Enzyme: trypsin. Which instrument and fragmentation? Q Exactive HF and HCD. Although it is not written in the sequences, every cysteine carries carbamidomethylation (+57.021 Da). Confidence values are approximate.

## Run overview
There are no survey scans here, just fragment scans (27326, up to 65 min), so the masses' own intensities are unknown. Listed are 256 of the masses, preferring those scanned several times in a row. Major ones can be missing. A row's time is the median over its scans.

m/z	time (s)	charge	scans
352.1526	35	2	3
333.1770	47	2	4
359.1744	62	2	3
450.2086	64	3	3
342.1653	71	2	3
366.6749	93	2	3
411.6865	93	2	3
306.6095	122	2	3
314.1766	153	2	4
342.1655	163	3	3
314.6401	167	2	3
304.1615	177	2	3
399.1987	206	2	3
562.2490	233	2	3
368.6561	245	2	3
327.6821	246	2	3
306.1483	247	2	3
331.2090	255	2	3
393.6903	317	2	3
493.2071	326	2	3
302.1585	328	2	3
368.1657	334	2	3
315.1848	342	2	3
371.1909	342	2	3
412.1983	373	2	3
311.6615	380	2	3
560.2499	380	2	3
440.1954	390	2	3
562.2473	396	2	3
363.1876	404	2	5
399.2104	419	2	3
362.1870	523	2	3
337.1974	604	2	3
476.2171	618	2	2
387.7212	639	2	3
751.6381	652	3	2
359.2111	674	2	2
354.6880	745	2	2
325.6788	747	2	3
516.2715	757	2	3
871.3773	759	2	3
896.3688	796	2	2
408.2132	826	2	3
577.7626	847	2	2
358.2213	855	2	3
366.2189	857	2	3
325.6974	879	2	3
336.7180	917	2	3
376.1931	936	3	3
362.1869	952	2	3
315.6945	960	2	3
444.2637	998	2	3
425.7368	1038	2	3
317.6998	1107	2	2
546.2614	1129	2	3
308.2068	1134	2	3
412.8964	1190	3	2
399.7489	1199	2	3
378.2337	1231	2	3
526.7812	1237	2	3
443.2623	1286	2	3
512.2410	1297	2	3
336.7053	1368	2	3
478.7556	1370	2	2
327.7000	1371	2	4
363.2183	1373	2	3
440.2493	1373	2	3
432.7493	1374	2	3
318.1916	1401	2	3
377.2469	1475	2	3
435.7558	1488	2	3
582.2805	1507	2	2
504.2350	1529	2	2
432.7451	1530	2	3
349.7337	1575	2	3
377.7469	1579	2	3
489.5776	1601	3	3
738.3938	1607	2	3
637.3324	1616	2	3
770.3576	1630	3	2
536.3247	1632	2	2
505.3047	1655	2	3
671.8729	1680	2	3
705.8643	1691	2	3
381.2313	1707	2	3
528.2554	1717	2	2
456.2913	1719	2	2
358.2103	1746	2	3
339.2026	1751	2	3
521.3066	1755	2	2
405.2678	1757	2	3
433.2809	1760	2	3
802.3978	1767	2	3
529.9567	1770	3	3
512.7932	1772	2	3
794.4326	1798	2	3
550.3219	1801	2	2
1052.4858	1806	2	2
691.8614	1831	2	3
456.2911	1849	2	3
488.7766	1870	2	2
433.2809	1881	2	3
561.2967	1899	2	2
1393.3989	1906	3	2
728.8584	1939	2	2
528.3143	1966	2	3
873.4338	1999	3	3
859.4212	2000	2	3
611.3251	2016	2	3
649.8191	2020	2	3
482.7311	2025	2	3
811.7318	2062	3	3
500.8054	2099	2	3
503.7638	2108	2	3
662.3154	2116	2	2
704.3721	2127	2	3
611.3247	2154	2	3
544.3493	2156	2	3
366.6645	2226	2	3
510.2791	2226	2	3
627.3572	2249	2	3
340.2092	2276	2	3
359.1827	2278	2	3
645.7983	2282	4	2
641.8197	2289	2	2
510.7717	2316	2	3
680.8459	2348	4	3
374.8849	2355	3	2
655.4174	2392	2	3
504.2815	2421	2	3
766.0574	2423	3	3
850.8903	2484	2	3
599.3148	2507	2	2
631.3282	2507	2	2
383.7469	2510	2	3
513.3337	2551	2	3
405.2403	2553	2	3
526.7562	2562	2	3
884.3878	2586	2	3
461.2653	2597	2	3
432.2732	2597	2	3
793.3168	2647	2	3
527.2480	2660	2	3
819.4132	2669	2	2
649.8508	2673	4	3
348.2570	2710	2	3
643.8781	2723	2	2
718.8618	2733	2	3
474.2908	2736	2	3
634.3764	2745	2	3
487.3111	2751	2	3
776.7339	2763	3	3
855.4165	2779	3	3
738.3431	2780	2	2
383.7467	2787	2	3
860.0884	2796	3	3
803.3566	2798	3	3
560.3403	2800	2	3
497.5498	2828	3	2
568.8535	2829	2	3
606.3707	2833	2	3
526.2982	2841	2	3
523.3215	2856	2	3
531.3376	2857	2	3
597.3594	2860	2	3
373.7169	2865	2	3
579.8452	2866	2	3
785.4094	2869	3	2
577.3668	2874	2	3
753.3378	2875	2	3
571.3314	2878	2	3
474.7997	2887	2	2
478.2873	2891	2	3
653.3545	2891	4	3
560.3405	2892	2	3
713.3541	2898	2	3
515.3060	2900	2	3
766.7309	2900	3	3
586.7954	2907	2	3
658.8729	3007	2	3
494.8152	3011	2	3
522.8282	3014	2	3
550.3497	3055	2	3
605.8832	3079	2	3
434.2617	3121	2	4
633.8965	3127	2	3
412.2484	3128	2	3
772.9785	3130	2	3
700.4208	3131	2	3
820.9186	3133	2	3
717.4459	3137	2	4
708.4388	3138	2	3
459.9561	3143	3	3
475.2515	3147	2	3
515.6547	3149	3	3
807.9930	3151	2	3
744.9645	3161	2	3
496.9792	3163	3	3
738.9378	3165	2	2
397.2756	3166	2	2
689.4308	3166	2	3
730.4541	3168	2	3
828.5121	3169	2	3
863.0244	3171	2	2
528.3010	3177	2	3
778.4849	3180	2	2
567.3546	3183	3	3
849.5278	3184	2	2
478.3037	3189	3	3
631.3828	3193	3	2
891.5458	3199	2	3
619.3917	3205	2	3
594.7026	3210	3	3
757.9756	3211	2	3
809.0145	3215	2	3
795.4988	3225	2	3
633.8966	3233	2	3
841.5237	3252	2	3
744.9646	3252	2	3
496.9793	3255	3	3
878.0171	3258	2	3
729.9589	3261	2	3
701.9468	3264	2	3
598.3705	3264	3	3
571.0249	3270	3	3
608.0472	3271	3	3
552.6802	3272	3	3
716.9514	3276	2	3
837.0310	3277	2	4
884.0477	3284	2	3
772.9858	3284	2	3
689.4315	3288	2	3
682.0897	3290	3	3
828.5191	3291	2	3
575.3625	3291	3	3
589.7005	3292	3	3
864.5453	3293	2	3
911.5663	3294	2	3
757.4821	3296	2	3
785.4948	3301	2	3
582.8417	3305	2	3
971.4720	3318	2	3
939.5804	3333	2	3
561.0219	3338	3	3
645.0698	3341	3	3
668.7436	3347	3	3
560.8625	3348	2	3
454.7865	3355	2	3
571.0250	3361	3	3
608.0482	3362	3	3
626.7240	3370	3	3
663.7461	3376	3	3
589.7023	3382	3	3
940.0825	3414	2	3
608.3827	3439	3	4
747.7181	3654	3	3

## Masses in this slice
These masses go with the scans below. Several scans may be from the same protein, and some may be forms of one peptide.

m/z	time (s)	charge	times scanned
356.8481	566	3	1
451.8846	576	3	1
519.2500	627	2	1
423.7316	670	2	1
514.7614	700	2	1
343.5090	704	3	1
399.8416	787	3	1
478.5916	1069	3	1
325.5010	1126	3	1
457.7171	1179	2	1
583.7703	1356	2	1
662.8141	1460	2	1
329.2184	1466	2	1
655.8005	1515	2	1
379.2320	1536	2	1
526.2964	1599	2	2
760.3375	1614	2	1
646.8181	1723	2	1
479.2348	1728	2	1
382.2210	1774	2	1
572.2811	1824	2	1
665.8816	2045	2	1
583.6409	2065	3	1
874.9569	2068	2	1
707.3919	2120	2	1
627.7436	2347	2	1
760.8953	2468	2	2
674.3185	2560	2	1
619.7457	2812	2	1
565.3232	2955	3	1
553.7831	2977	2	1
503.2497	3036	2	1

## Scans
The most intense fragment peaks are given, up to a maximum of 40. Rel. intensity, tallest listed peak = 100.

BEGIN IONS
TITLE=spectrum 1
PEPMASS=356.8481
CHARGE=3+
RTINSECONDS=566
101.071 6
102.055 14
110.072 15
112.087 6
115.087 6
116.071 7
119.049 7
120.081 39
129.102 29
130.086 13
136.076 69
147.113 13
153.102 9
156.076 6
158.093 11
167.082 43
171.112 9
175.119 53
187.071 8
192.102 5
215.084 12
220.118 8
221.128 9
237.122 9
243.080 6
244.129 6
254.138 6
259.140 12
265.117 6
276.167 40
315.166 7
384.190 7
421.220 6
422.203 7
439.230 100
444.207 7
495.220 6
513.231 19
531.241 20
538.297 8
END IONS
Peptide candidates:
1. KGEESVYTR (confident)
Peak annotations: {"102.055": "Imm-E", "112.087": "Imm-R-NH3", "136.076": "Imm-Y", "158.093": "y1-NH3", "175.119": "y1", "187.071": "int GE", "220.118": "y3++", "237.122": "int YT-CO", "259.140": "y2-NH3", "265.117": "int YT", "276.167": "y2", "315.166": "b3", "421.220": "y3-H2O", "422.203": "y3-NH3", "439.230": "y3", "444.207": "b4", "513.231": "b5-H2O", "531.241": "b5", "538.297": "y4"}

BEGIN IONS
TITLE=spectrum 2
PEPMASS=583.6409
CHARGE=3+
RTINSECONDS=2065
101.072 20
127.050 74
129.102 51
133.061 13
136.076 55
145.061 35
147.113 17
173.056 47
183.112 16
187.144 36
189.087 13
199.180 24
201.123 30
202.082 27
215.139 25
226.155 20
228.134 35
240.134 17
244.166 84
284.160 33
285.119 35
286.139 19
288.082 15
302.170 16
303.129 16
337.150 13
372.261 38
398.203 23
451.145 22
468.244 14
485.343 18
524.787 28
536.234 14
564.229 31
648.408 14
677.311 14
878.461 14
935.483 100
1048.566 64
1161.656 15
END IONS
Peptide candidates:
1. GDLNSTIIGDDYIKPK (confident)
Peak annotations: {"129.102": "y1-H2O", "136.076": "Imm-Y", "145.061": "a2", "147.113": "y1", "173.056": "b2", "187.144": "int TI-CO", "189.087": "int ST", "202.082": "int NS", "215.139": "int TI", "226.155": "y2-H2O", "228.134": "int LN", "244.166": "y2", "284.160": "int STI-H2O", "285.119": "int NST-H2O", "286.139": "b3", "288.082": "int GDD", "302.170": "int STI", "303.129": "int NST", "372.261": "y3", "451.145": "int GDDY", "468.244": "y8++", "485.343": "y4", "524.787": "y9++", "648.408": "y5", "878.461": "y7", "935.483": "y8", "1048.566": "y9", "1161.656": "y10"}

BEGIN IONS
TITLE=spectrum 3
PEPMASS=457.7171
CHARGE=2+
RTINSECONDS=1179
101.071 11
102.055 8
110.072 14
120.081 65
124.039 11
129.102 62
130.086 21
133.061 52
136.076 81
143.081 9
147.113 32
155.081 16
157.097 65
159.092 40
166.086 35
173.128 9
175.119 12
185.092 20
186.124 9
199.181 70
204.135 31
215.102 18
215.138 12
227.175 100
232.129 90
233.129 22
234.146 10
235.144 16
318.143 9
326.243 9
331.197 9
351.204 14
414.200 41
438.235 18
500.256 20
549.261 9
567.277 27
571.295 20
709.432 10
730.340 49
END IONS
Peptide candidates:
1. SPYESFGK (confident)
Peak annotations: {"102.055": "Imm-E", "120.081": "Imm-F", "129.102": "y1-H2O", "130.086": "y1-NH3", "136.076": "Imm-Y", "147.113": "y1", "157.097": "a2", "185.092": "b2", "186.124": "y2-H2O", "204.135": "y2", "351.204": "y3", "414.200": "y7++", "438.235": "y4", "567.277": "y5", "730.340": "y6"}

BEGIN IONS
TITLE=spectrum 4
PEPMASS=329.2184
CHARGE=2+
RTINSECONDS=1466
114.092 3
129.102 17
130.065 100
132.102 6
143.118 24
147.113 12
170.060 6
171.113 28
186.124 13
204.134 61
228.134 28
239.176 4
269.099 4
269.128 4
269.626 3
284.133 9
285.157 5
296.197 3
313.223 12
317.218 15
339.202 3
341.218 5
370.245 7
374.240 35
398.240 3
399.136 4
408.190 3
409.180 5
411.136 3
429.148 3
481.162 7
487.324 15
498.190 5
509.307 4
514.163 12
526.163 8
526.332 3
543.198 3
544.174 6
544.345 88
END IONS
Peptide candidates:
1. IGLGLGK (confident)
Peak annotations: {"129.102": "y1-H2O", "143.118": "a2", "147.113": "y1", "171.113": "b2", "186.124": "y2-H2O", "204.134": "y2", "228.134": "int GLG", "313.223": "a4", "317.218": "y3", "341.218": "b4", "374.240": "y4", "487.324": "y5", "544.345": "y6"}

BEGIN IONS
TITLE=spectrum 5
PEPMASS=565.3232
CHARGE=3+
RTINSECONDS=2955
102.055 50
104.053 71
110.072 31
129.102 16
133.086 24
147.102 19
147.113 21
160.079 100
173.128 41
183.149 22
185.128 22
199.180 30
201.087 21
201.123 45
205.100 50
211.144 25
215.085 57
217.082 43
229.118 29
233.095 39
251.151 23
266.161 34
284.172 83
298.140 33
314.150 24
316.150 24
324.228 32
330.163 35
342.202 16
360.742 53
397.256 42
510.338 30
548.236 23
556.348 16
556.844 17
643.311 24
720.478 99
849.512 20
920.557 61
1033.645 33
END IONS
Peptide candidates:
1. MTVSEIIAEPLIIHK (confident)
Peak annotations: {"102.055": "Imm-E", "104.053": "Imm-M", "110.072": "Imm-H", "129.102": "y1-H2O", "147.113": "y1", "173.128": "int TV-CO", "183.149": "int PL-CO", "185.128": "int IA", "201.087": "int AE", "201.123": "int TV", "205.100": "a2", "211.144": "int PL", "215.085": "b2-H2O", "217.082": "int SE", "233.095": "b2", "251.151": "int IH", "266.161": "y2-H2O", "284.172": "y2", "298.140": "int AEP", "314.150": "b3-H2O", "316.150": "int VSE", "324.228": "int PLI", "360.742": "y6++", "397.256": "y3", "510.338": "y4", "548.236": "b5", "643.311": "b6-H2O", "720.478": "y6", "849.512": "y7", "920.557": "y8", "1033.645": "y9"}

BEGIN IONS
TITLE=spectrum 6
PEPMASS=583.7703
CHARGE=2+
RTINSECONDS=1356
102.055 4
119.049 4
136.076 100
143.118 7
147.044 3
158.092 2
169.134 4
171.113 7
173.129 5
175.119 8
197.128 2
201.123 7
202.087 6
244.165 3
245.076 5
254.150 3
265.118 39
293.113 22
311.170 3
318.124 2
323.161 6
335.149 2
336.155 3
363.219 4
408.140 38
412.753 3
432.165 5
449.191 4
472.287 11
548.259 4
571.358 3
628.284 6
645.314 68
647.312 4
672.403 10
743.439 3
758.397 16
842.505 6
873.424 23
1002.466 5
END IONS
Peptide candidates:
1. YEDLPVNCR picked at isotope +1 (confident)
Peak annotations: {"102.055": "Imm-E", "136.076": "Imm-Y", "158.092": "y1-NH3", "169.134": "int PV-CO", "175.119": "y1", "197.128": "int PV", "245.076": "int ED", "265.118": "a2", "293.113": "b2", "311.170": "int PVN", "318.124": "y2-NH3", "323.161": "y5++", "335.149": "y2", "408.140": "b3", "432.165": "y3-NH3", "449.191": "y3", "548.259": "y4", "628.284": "y5-NH3", "645.314": "y5", "758.397": "y6", "873.424": "y7", "1002.466": "y8"}

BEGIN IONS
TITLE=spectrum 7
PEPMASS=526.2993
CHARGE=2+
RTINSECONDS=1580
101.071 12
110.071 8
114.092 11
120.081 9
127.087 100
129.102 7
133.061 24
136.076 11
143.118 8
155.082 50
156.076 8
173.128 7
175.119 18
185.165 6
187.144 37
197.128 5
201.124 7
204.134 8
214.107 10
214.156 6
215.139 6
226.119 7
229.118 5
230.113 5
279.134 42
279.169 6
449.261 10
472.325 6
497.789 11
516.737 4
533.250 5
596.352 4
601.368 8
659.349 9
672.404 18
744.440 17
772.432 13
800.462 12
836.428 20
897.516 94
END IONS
Peptide candidates:
1. GPPQAEAILR (confident)
Peak annotations: {"101.071": "Imm-Q", "127.087": "a2", "155.082": "b2", "175.119": "y1", "226.119": "int PQ", "449.261": "y8++", "472.325": "y4", "497.789": "y9++", "601.368": "y5", "672.404": "y6", "800.462": "y7", "897.516": "y8"}

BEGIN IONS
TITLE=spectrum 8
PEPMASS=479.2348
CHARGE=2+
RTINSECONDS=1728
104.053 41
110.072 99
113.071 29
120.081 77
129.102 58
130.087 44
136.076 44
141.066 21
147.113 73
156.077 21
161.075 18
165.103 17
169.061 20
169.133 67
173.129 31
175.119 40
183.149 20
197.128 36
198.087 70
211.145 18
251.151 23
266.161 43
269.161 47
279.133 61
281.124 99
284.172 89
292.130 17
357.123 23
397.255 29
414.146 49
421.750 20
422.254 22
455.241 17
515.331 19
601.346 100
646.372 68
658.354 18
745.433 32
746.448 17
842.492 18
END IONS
Peptide candidates:
1. [Gln->pyro-Glu]-QGGMGFIHK (confident)
Peak annotations: {"104.053": "Imm-M", "110.072": "Imm-H", "120.081": "Imm-F", "129.102": "y1-H2O", "130.087": "y1-NH3", "141.066": "a2", "147.113": "y1", "169.061": "b2", "198.087": "a3", "251.151": "int IH", "266.161": "y2-H2O", "284.172": "y2", "357.123": "b4", "397.255": "y3", "414.146": "b5", "455.241": "int GFIH", "601.346": "y5"}

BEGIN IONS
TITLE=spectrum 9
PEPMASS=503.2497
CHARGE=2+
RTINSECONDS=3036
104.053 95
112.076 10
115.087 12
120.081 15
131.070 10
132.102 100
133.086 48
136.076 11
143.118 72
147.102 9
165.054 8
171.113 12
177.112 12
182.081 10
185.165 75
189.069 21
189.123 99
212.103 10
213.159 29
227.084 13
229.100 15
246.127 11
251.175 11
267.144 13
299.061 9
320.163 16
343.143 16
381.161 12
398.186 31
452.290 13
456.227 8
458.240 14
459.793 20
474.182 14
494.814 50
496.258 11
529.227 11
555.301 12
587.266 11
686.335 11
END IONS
Peptide candidates:
1. LVMGGPMMGL (confident)
Peak annotations: {"104.053": "Imm-M", "132.102": "y1", "171.113": "y2-H2O", "185.165": "a2", "189.069": "int MG", "189.123": "y2", "212.103": "int GGP", "213.159": "b2", "229.100": "int PM", "320.163": "y3", "343.143": "int MGGP", "458.240": "b5", "555.301": "b6", "686.335": "b7"}

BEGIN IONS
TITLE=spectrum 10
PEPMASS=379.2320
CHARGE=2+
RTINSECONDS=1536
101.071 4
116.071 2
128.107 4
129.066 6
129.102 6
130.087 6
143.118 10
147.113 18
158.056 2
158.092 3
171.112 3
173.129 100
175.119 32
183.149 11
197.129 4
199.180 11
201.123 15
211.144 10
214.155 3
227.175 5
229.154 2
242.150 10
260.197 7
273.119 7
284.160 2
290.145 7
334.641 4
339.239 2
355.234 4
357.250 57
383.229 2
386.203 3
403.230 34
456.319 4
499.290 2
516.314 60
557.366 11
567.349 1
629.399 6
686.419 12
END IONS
Peptide candidates:
1. AGILLDR (confident)
Peak annotations: {"101.071": "a2", "129.066": "b2", "158.092": "y1-NH3", "175.119": "y1", "214.155": "a3", "242.150": "b3", "273.119": "y2-NH3", "290.145": "y2", "355.234": "b4", "386.203": "y3-NH3", "403.230": "y3", "499.290": "y4-NH3", "516.314": "y4", "629.399": "y5", "686.419": "y6"}

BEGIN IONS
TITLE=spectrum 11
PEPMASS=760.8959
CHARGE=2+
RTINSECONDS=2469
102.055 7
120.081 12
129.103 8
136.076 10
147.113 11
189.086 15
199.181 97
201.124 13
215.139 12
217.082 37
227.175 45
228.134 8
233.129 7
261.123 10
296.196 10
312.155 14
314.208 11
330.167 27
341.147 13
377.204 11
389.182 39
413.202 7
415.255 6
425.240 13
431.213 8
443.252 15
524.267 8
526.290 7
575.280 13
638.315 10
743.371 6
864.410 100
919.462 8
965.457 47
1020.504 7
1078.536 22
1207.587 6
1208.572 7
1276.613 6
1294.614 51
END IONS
Peptide candidates:
1. LLSELTPENFTEK (confident)
Peak annotations: {"102.055": "Imm-E", "120.081": "Imm-F", "129.103": "y1-H2O", "147.113": "y1", "189.086": "int SE-CO", "199.181": "a2", "201.124": "int LS", "215.139": "int LT", "217.082": "int SE", "227.175": "b2", "296.196": "b3-H2O", "312.155": "int LSE-H2O", "314.208": "b3", "330.167": "int LSE", "341.147": "int PEN", "377.204": "y3", "415.255": "a4", "425.240": "b4-H2O", "431.213": "int SELT", "443.252": "b4", "524.267": "y4", "638.315": "y5", "864.410": "y7", "965.457": "y8", "1078.536": "y9", "1207.587": "y10", "1276.613": "y11-H2O", "1294.614": "y11"}

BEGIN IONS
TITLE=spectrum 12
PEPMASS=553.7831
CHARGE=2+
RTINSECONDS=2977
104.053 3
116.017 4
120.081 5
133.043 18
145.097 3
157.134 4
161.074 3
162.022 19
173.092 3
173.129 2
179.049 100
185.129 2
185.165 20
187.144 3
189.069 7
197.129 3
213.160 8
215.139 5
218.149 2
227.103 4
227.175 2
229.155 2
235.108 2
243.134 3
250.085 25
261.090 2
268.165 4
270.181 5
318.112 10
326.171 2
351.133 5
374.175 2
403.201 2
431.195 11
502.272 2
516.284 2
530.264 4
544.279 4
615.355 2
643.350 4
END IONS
Peptide candidates:
1. VIGMELITAC (confident)
Peak annotations: {"104.053": "Imm-M", "133.043": "Imm-C(cam)", "145.097": "int TA-CO", "161.074": "int GM-CO", "173.092": "int TA", "179.049": "y1", "185.165": "a2", "187.144": "int IT-CO", "189.069": "int GM", "197.129": "int IT-H2O", "213.160": "b2", "215.139": "int IT", "227.175": "int LI", "243.134": "int EL", "250.085": "y2", "261.090": "int ME", "270.181": "b3", "318.112": "int GME", "351.133": "y3", "374.175": "int MEL", "431.195": "int IGME", "502.272": "a5", "530.264": "b5", "615.355": "a6", "643.350": "b6"}

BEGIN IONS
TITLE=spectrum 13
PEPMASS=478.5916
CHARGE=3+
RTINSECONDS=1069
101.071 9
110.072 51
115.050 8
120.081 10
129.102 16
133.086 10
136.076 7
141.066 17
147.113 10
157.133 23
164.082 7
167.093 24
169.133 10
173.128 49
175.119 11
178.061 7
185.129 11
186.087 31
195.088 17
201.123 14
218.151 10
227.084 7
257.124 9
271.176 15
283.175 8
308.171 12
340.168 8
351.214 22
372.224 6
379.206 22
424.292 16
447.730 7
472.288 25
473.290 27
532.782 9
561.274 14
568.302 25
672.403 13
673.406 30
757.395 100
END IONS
Peptide candidates:
1. GGAIALGHPVGASGNR (confident)
Peak annotations: {"110.072": "Imm-H", "115.050": "b2", "175.119": "y1", "186.087": "b3", "308.171": "int LGH", "379.206": "int ALGH", "447.730": "y9++", "532.782": "y11++", "561.274": "y6", "568.302": "y12++", "757.395": "y8"}

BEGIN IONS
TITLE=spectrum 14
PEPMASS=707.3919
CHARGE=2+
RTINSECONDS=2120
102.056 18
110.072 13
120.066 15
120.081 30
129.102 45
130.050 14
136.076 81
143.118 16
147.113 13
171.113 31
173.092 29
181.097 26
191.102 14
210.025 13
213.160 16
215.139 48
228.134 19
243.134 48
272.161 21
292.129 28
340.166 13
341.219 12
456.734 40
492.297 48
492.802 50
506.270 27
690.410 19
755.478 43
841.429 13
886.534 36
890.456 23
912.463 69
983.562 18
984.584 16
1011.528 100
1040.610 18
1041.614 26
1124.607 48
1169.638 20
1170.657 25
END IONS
Peptide candidates:
1. LGGLKPDCAVIVAT (confident)
Peak annotations: {"102.056": "y1-H2O", "120.066": "y1", "143.118": "a2", "171.113": "b2", "173.092": "y2-H2O", "191.102": "y2", "213.160": "int VI", "228.134": "b3", "272.161": "y3-H2O", "341.219": "b4", "456.734": "b9++", "506.270": "b10++", "841.429": "b8", "912.463": "b9", "1011.528": "b10", "1124.607": "b11", "1169.638": "y11-NH3"}

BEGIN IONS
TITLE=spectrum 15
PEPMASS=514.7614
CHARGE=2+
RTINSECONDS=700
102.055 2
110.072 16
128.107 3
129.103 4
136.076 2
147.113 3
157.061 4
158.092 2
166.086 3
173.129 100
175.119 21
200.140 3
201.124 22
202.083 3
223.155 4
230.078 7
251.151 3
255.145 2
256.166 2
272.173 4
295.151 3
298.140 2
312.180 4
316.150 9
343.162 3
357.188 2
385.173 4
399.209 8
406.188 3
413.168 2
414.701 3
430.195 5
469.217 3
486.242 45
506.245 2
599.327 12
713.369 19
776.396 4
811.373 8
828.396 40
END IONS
Peptide candidates:
1. SLDNISSHR (confident)
Peak annotations: {"110.072": "Imm-H", "158.092": "y1-NH3", "173.129": "a2", "175.119": "y1", "201.124": "b2", "202.083": "int DN-CO", "230.078": "int DN", "295.151": "y2-NH3", "298.140": "b3-H2O", "312.180": "y2", "316.150": "b3", "343.162": "int LDN", "357.188": "y6++", "399.209": "y3", "406.188": "y7-NH3++", "413.168": "b4-NH3", "414.701": "y7++", "430.195": "b4", "469.217": "y4-NH3", "486.242": "y4", "506.245": "parent-NH3++", "599.327": "y5", "713.369": "y6", "811.373": "y7-NH3", "828.396": "y7"}

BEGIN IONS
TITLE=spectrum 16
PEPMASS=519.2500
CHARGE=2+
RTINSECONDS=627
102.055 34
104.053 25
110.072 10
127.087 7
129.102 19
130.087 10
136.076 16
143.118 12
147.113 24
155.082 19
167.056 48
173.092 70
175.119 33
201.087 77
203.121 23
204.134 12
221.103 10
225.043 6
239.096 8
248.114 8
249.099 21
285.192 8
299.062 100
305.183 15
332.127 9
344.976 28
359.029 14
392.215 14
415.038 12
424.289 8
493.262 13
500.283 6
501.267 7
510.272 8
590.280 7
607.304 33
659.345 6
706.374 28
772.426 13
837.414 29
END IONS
Peptide candidates:
1. AEMVNTSTGK (confident)
Peak annotations: {"102.055": "Imm-E", "104.053": "Imm-M", "129.102": "y1-H2O", "130.087": "y1-NH3", "147.113": "y1", "173.092": "a2", "201.087": "b2", "204.134": "y2", "305.183": "y3", "332.127": "b3", "392.215": "y4", "493.262": "y5", "590.280": "y6-NH3", "607.304": "y6", "706.374": "y7", "837.414": "y8"}

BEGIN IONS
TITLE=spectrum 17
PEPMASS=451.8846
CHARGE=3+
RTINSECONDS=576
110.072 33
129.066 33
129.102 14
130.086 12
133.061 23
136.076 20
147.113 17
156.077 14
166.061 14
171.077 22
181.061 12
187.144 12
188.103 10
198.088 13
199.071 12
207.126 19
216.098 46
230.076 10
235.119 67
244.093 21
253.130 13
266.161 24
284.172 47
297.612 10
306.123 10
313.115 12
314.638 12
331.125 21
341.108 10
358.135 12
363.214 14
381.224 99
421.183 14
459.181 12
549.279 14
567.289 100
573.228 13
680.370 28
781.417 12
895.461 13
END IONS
Peptide candidates:
1. TNDQNTLDAPHK (confident)
Peak annotations: {"110.072": "Imm-H", "129.102": "y1-H2O", "130.086": "y1-NH3", "147.113": "y1", "188.103": "a2", "198.088": "b2-H2O", "199.071": "b2-NH3", "207.126": "int PH-CO", "216.098": "b2", "230.076": "int ND", "235.119": "int PH", "244.093": "int DQ", "266.161": "y2-H2O", "284.172": "y2", "313.115": "b3-H2O", "331.125": "b3", "358.135": "int NDQ", "363.214": "y3-H2O", "381.224": "y3", "421.183": "int DAPH", "459.181": "b4", "549.279": "y5-H2O", "567.289": "y5", "573.228": "b5", "680.370": "y6", "781.417": "y7", "895.461": "y8"}

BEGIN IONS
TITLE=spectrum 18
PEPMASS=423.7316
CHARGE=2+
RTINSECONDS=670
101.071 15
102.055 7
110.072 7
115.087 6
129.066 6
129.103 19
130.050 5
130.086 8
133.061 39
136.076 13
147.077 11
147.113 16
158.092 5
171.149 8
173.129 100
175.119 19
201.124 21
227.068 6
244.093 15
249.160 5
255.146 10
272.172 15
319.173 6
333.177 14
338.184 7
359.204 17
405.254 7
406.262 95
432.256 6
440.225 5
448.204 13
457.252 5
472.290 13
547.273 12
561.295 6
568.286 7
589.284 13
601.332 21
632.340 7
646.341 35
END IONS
Peptide candidates:
1. TVVVDGEK (confident)
Peak annotations: {"102.055": "Imm-E", "129.103": "y1-H2O", "130.086": "y1-NH3", "147.113": "y1", "173.129": "a2", "201.124": "b2", "333.177": "y3", "448.204": "y4", "547.273": "y5", "646.341": "y6"}

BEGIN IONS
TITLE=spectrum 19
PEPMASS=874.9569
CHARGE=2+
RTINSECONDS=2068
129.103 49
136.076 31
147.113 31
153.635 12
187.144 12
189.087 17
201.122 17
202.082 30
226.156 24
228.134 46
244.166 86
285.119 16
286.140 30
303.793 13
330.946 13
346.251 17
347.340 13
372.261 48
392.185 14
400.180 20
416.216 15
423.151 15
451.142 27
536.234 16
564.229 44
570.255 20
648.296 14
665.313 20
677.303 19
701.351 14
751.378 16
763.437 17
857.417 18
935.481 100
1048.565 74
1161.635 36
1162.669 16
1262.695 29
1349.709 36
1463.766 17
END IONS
Same neutral mass as scan 2, in a different charge state and at about the same time. The peaks in common include that scan's b3, y1, y2, y3, y8, y9 and y10.
Peptide candidates:
1. GDLNSTIIGDDYIKPK (confident)
Peak annotations: {"129.103": "y1-H2O", "136.076": "Imm-Y", "147.113": "y1", "189.087": "int ST", "202.082": "int NS", "226.156": "y2-H2O", "228.134": "int LN", "244.166": "y2", "286.140": "b3", "372.261": "y3", "400.180": "b4", "416.216": "int LNST", "451.142": "int GDDY", "570.255": "b6-H2O", "701.351": "b7", "763.437": "y6", "935.481": "y8", "1048.565": "y9", "1161.635": "y10", "1262.695": "y11", "1349.709": "y12", "1463.766": "y13"}

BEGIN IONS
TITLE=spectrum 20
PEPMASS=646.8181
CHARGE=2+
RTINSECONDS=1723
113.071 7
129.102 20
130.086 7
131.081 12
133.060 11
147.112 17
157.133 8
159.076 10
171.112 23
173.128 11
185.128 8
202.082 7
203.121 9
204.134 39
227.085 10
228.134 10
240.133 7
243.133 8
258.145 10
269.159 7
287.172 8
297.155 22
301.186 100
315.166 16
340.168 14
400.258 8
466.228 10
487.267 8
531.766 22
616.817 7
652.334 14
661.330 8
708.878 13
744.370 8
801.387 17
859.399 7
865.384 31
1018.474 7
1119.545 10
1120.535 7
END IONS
Peptide candidates:
1. LGGSIGM[Oxidation]SSWPGK (confident)
Peak annotations: {"129.102": "y1-H2O", "130.086": "y1-NH3", "147.112": "y1", "171.112": "b2", "202.082": "int GGS", "204.134": "y2", "228.134": "b3", "240.133": "int GSI-H2O", "258.145": "int GSI", "287.172": "a4", "297.155": "b4-H2O", "301.186": "y3", "315.166": "b4", "487.267": "y4", "661.330": "y6", "744.370": "y7-CH4SO", "801.387": "y8-CH4SO", "865.384": "y8"}

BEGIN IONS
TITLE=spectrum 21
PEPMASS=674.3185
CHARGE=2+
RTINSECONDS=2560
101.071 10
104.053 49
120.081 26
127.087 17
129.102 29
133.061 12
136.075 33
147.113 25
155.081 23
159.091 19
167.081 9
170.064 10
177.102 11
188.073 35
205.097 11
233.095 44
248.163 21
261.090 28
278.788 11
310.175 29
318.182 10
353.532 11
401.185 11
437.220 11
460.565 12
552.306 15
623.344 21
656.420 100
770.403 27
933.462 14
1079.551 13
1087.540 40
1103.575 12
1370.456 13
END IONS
Peptide candidates:
1. MEGPYFAIEYK (confident)
Peak annotations: {"104.053": "Imm-M", "120.081": "Imm-F", "127.087": "int GP-CO", "129.102": "y1-H2O", "136.075": "Imm-Y", "147.113": "y1", "155.081": "int GP", "233.095": "a2", "261.090": "b2", "310.175": "y2", "552.306": "y4", "623.344": "y5", "770.403": "y6", "933.462": "y7", "1087.540": "y9"}

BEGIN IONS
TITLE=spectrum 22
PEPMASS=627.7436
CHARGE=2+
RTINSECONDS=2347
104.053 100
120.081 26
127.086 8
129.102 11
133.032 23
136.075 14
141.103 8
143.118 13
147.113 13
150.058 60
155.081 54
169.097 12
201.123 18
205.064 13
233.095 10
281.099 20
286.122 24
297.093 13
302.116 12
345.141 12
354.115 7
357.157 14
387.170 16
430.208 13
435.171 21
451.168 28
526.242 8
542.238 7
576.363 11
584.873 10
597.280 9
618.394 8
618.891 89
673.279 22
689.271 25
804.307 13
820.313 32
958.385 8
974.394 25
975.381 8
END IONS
Peptide candidates:
1. APMGAGGM[Oxidation]MPGMM (tentative)
2. APMGAGGMMPGM[Oxidation]M (doubtful)
3. APMGAGGMM[Oxidation]PGMM (doubtful)
Peak annotations (best match): {"104.053": "Imm-M", "141.103": "a2", "150.058": "y1", "169.097": "b2", "281.099": "y2", "286.122": "int PMG", "357.157": "b4", "435.171": "y4", "542.238": "b7", "689.271": "b8", "820.313": "b9", "974.394": "b11"}

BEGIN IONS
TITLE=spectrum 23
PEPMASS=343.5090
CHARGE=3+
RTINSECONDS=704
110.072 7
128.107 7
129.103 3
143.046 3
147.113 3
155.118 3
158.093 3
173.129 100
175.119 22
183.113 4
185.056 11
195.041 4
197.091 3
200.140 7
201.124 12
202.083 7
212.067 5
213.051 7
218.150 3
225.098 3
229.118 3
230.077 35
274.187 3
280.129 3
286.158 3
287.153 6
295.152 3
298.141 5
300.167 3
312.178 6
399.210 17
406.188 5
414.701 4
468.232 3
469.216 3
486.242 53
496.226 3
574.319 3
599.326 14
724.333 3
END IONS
The same neutral mass as scan 15, at another charge and at about the same time. The peaks in common include scan 15's b2, y1, y2, y3, y4, y5 and y7++.
Peptide candidates:
1. SLDNISSHR (confident)
Peak annotations: {"110.072": "Imm-H", "158.093": "y1-NH3", "173.129": "a2", "175.119": "y1", "183.113": "b2-H2O", "201.124": "b2", "202.083": "int DN-CO", "225.098": "int SH", "229.118": "int LD", "230.077": "int DN", "295.152": "y2-NH3", "298.141": "b3-H2O", "300.167": "y5++", "312.178": "y2", "399.210": "y3", "406.188": "y7-NH3++", "414.701": "y7++", "468.232": "y4-H2O", "469.216": "y4-NH3", "486.242": "y4", "599.326": "y5"}

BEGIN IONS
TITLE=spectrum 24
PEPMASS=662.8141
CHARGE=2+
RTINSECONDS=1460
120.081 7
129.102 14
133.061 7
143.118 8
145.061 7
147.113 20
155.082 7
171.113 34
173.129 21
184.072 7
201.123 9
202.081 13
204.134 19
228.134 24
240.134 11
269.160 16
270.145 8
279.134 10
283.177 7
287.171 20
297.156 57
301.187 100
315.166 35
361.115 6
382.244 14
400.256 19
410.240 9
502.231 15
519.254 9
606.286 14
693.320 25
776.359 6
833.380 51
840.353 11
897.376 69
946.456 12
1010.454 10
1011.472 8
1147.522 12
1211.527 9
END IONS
Relative to scan 20, the neutral mass is about 31.99 Da heavier. Shared peaks include scan 20's b2, b3, b4, y1, y2 and y3. Shifted by that mass: that scan's y4 to 519.254, y6 to 693.320, y8 to 897.376.
Peptide candidates:
1. LGGSIGM[Oxidation]SSW[Dioxidation]PGK (fairly confident)
Peak annotations: {"129.102": "y1-H2O", "143.118": "a2", "145.061": "int GS", "147.113": "y1", "155.082": "int PG", "171.113": "b2", "173.129": "int SI-CO", "184.072": "int GGS-H2O", "201.123": "int SI", "202.081": "int GGS", "204.134": "y2", "228.134": "b3", "283.177": "y3-H2O", "287.171": "a4", "297.156": "b4-H2O", "301.187": "y3", "315.166": "b4", "410.240": "b5-H2O", "502.231": "y4-NH3", "519.254": "y4", "606.286": "y5", "693.320": "y6", "776.359": "y7-CH4SO", "833.380": "y8-CH4SO", "840.353": "y7", "897.376": "y8", "946.456": "y9-CH4SO", "1010.454": "y9", "1211.527": "y12"}

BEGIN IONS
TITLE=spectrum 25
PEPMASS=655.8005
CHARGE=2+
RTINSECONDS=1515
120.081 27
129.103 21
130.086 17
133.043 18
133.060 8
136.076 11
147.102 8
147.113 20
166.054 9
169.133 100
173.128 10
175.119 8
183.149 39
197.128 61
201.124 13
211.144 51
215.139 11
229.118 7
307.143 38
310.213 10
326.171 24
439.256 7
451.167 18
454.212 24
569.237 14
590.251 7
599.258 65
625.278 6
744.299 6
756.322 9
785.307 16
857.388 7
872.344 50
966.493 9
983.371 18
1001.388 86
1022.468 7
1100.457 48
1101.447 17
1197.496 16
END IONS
Peptide candidates:
1. LPVESSEDFCK (confident)
Peak annotations: {"120.081": "Imm-F", "129.103": "y1-H2O", "130.086": "y1-NH3", "133.043": "Imm-C(cam)", "147.113": "y1", "169.133": "int PV-CO", "183.149": "a2", "197.128": "int PV", "201.124": "int VE-CO", "211.144": "b2", "229.118": "int VE", "307.143": "y2", "310.213": "b3", "326.171": "int PVE", "439.256": "b4", "454.212": "y3", "569.237": "y4", "590.251": "y10-H2O++", "599.258": "y10++", "785.307": "y6", "857.388": "b8", "872.344": "y7", "983.371": "y8-H2O", "1001.388": "y8", "1100.457": "y9"}

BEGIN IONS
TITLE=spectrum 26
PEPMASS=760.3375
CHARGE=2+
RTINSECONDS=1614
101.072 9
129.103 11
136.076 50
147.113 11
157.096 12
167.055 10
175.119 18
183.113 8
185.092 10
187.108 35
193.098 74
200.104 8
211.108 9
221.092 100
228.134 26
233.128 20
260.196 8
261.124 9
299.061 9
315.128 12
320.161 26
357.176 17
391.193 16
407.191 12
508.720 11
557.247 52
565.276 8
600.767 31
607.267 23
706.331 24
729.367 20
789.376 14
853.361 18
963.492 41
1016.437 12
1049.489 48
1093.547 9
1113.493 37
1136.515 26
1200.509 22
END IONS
Peptide candidates:
1. GYVSPYM[Oxidation]VTDSER (confident)
Peak annotations: {"136.076": "Imm-Y", "157.096": "int SP-CO", "175.119": "y1", "185.092": "int SP", "187.108": "int VS", "193.098": "a2", "221.092": "b2", "233.128": "int PY-CO", "261.124": "int PY", "320.161": "b3", "391.193": "y3", "407.191": "b4", "508.720": "y8++", "557.247": "y9++", "600.767": "y10++", "607.267": "y5", "706.331": "y6", "789.376": "y7-CH4SO", "853.361": "y7", "1016.437": "y8", "1049.489": "y9-CH4SO", "1113.493": "y9", "1136.515": "y10-CH4SO", "1200.509": "y10"}

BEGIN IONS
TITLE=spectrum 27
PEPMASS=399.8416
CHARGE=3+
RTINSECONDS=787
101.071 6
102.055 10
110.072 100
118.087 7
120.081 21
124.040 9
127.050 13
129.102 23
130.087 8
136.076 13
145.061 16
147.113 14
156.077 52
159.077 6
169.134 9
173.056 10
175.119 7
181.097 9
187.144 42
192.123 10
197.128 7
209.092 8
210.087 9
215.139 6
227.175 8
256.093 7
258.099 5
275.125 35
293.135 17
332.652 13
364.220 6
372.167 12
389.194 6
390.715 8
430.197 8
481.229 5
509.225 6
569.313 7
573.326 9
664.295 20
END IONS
Peptide candidates:
1. DGM[Oxidation]TISFHHH (confident)
Peak annotations: {"110.072": "Imm-H", "120.081": "Imm-F", "145.061": "a2", "156.077": "y1", "173.056": "b2", "187.144": "int TI-CO", "197.128": "int TI-H2O", "215.139": "int TI", "256.093": "b3-CH4SO", "275.125": "y2-H2O", "293.135": "y2", "332.652": "y5++", "372.167": "int SFH", "389.194": "y6++", "430.197": "y3", "509.225": "int SFHH", "664.295": "y5"}

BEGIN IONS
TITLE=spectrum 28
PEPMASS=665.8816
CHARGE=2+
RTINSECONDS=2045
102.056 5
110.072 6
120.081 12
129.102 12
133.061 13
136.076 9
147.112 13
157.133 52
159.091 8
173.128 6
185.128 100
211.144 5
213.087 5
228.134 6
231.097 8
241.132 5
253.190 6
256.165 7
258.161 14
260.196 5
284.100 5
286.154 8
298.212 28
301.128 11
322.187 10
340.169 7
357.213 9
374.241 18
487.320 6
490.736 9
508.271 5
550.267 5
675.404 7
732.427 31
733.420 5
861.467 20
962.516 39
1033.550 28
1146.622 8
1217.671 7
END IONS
Peptide candidates:
1. IALATEGSTINLK (confident)
Peak annotations: {"102.056": "Imm-E", "129.102": "y1-H2O", "147.112": "y1", "157.133": "a2", "185.128": "b2", "213.087": "int TE-H2O", "228.134": "int IN", "231.097": "int TE", "256.165": "int ALA", "260.196": "y2", "298.212": "b3", "357.213": "y3-NH3", "374.241": "y3", "487.320": "y4", "508.271": "y10-H2O++", "675.404": "y6", "732.427": "y7", "861.467": "y8", "962.516": "y9", "1033.550": "y10", "1217.671": "y12"}

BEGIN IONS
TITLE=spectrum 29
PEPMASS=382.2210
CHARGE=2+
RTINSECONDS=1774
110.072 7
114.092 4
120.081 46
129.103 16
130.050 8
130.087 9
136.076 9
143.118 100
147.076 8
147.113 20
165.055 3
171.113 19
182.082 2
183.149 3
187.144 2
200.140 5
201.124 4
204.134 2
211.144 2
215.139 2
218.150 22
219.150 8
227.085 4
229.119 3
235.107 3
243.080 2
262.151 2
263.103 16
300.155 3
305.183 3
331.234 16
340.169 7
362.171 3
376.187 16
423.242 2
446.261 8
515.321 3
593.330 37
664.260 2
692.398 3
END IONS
Peptide candidates:
1. AVFDLAK (confident)
Peak annotations: {"120.081": "Imm-F", "129.103": "y1-H2O", "130.087": "y1-NH3", "143.118": "a2", "147.113": "y1", "171.113": "b2", "200.140": "y2-H2O", "201.124": "y2-NH3", "218.150": "y2", "229.119": "int DL", "235.107": "int FD-CO", "263.103": "int FD", "300.155": "int DLA", "331.234": "y3", "362.171": "int VFD", "376.187": "int FDL", "446.261": "y4", "593.330": "y5", "692.398": "y6"}

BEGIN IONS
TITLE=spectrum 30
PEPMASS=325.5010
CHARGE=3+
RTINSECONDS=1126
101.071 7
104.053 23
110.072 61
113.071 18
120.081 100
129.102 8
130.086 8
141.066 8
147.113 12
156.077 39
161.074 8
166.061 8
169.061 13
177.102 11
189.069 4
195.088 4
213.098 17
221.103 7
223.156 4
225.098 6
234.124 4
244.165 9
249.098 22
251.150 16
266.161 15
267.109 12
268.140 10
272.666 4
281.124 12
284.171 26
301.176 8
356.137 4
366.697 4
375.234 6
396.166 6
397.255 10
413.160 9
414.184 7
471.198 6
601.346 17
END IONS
Compared with scan 8, the neutral mass is about 17.03 Da heavier. The peaks in common include scan 8's y1, y2, y3 and y5.
Peptide candidates:
1. QGGMGFIHK (confident)
Peak annotations: {"101.071": "a1", "104.053": "Imm-M", "110.072": "Imm-H", "120.081": "Imm-F", "129.102": "y1-H2O", "130.086": "y1-NH3", "147.113": "y1", "161.074": "int GM-CO", "169.061": "b2-NH3", "189.069": "int GM", "223.156": "int IH-CO", "225.098": "b3-H2O", "251.150": "int IH", "266.161": "y2-H2O", "272.666": "y4++", "284.171": "y2", "301.176": "y5++", "356.137": "b4-H2O", "366.697": "y6++", "397.255": "y3", "413.160": "b5-H2O", "601.346": "y5"}

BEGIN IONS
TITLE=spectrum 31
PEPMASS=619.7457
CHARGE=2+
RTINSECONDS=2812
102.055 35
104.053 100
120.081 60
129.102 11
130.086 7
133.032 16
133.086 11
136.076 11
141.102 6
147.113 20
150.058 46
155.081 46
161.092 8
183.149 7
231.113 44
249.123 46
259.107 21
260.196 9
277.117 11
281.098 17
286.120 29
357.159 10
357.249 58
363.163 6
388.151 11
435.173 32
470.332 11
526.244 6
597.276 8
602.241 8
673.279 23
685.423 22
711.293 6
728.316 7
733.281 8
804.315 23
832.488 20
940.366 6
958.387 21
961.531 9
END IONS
Peptide candidates:
1. APMGAGGMMPGMM (fairly confident)
Peak annotations: {"104.053": "Imm-M", "141.102": "a2", "150.058": "y1", "281.098": "y2", "286.120": "int PMG", "357.159": "b4", "435.173": "y4", "673.279": "b8", "804.315": "b9", "958.387": "b11"}

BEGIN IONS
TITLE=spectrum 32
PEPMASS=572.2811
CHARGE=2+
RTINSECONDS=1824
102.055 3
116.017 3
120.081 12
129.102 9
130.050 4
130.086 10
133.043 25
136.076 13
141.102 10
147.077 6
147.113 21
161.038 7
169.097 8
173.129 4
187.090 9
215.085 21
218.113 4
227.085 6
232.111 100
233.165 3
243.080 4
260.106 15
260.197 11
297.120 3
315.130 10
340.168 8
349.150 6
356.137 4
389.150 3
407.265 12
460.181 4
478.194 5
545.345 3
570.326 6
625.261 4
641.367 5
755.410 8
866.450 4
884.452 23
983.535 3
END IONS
Peptide candidates:
1. CVENAYFIK (confident)
Peak annotations: {"102.055": "Imm-E", "120.081": "Imm-F", "129.102": "y1-H2O", "130.086": "y1-NH3", "133.043": "a1", "136.076": "Imm-Y", "147.113": "y1", "232.111": "a2", "260.106": "b2", "260.197": "y2", "297.120": "int ENA-H2O", "315.130": "int ENA", "349.150": "int NAY", "389.150": "b3", "407.265": "y3", "478.194": "int ENAY", "570.326": "y4", "641.367": "y5", "755.410": "y6", "884.452": "y7"}

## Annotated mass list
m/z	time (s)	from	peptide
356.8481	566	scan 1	KGEESVYTR
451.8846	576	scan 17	TNDQNTLDAPHK
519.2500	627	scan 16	AEMVNTSTGK
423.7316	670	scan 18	TVVVDGEK
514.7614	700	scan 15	SLDNISSHR
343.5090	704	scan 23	SLDNISSHR
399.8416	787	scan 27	DGM[Oxidation]TISFHHH
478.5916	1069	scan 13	GGAIALGHPVGASGNR
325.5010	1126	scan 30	QGGMGFIHK
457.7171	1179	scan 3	SPYESFGK
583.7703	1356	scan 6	YEDLPVNCR picked at isotope +1
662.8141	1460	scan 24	LGGSIGM[Oxidation]SSW[Dioxidation]PGK
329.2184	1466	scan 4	IGLGLGK
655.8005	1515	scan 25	LPVESSEDFCK
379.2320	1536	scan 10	AGILLDR
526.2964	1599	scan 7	GPPQAEAILR
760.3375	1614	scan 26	GYVSPYM[Oxidation]VTDSER
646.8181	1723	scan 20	LGGSIGM[Oxidation]SSWPGK
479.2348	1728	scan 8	[Gln->pyro-Glu]-QGGMGFIHK
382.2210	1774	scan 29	AVFDLAK
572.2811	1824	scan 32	CVENAYFIK
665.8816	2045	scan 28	IALATEGSTINLK
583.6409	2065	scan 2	GDLNSTIIGDDYIKPK
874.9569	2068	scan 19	GDLNSTIIGDDYIKPK
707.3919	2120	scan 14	LGGLKPDCAVIVAT
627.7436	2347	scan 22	APMGAGGM[Oxidation]MPGMM (site uncertain)
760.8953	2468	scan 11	LLSELTPENFTEK
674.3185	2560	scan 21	MEGPYFAIEYK
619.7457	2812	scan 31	APMGAGGMMPGMM
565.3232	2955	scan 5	MTVSEIIAEPLIIHK
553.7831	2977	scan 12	VIGMELITAC
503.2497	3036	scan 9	LVMGGPMMGL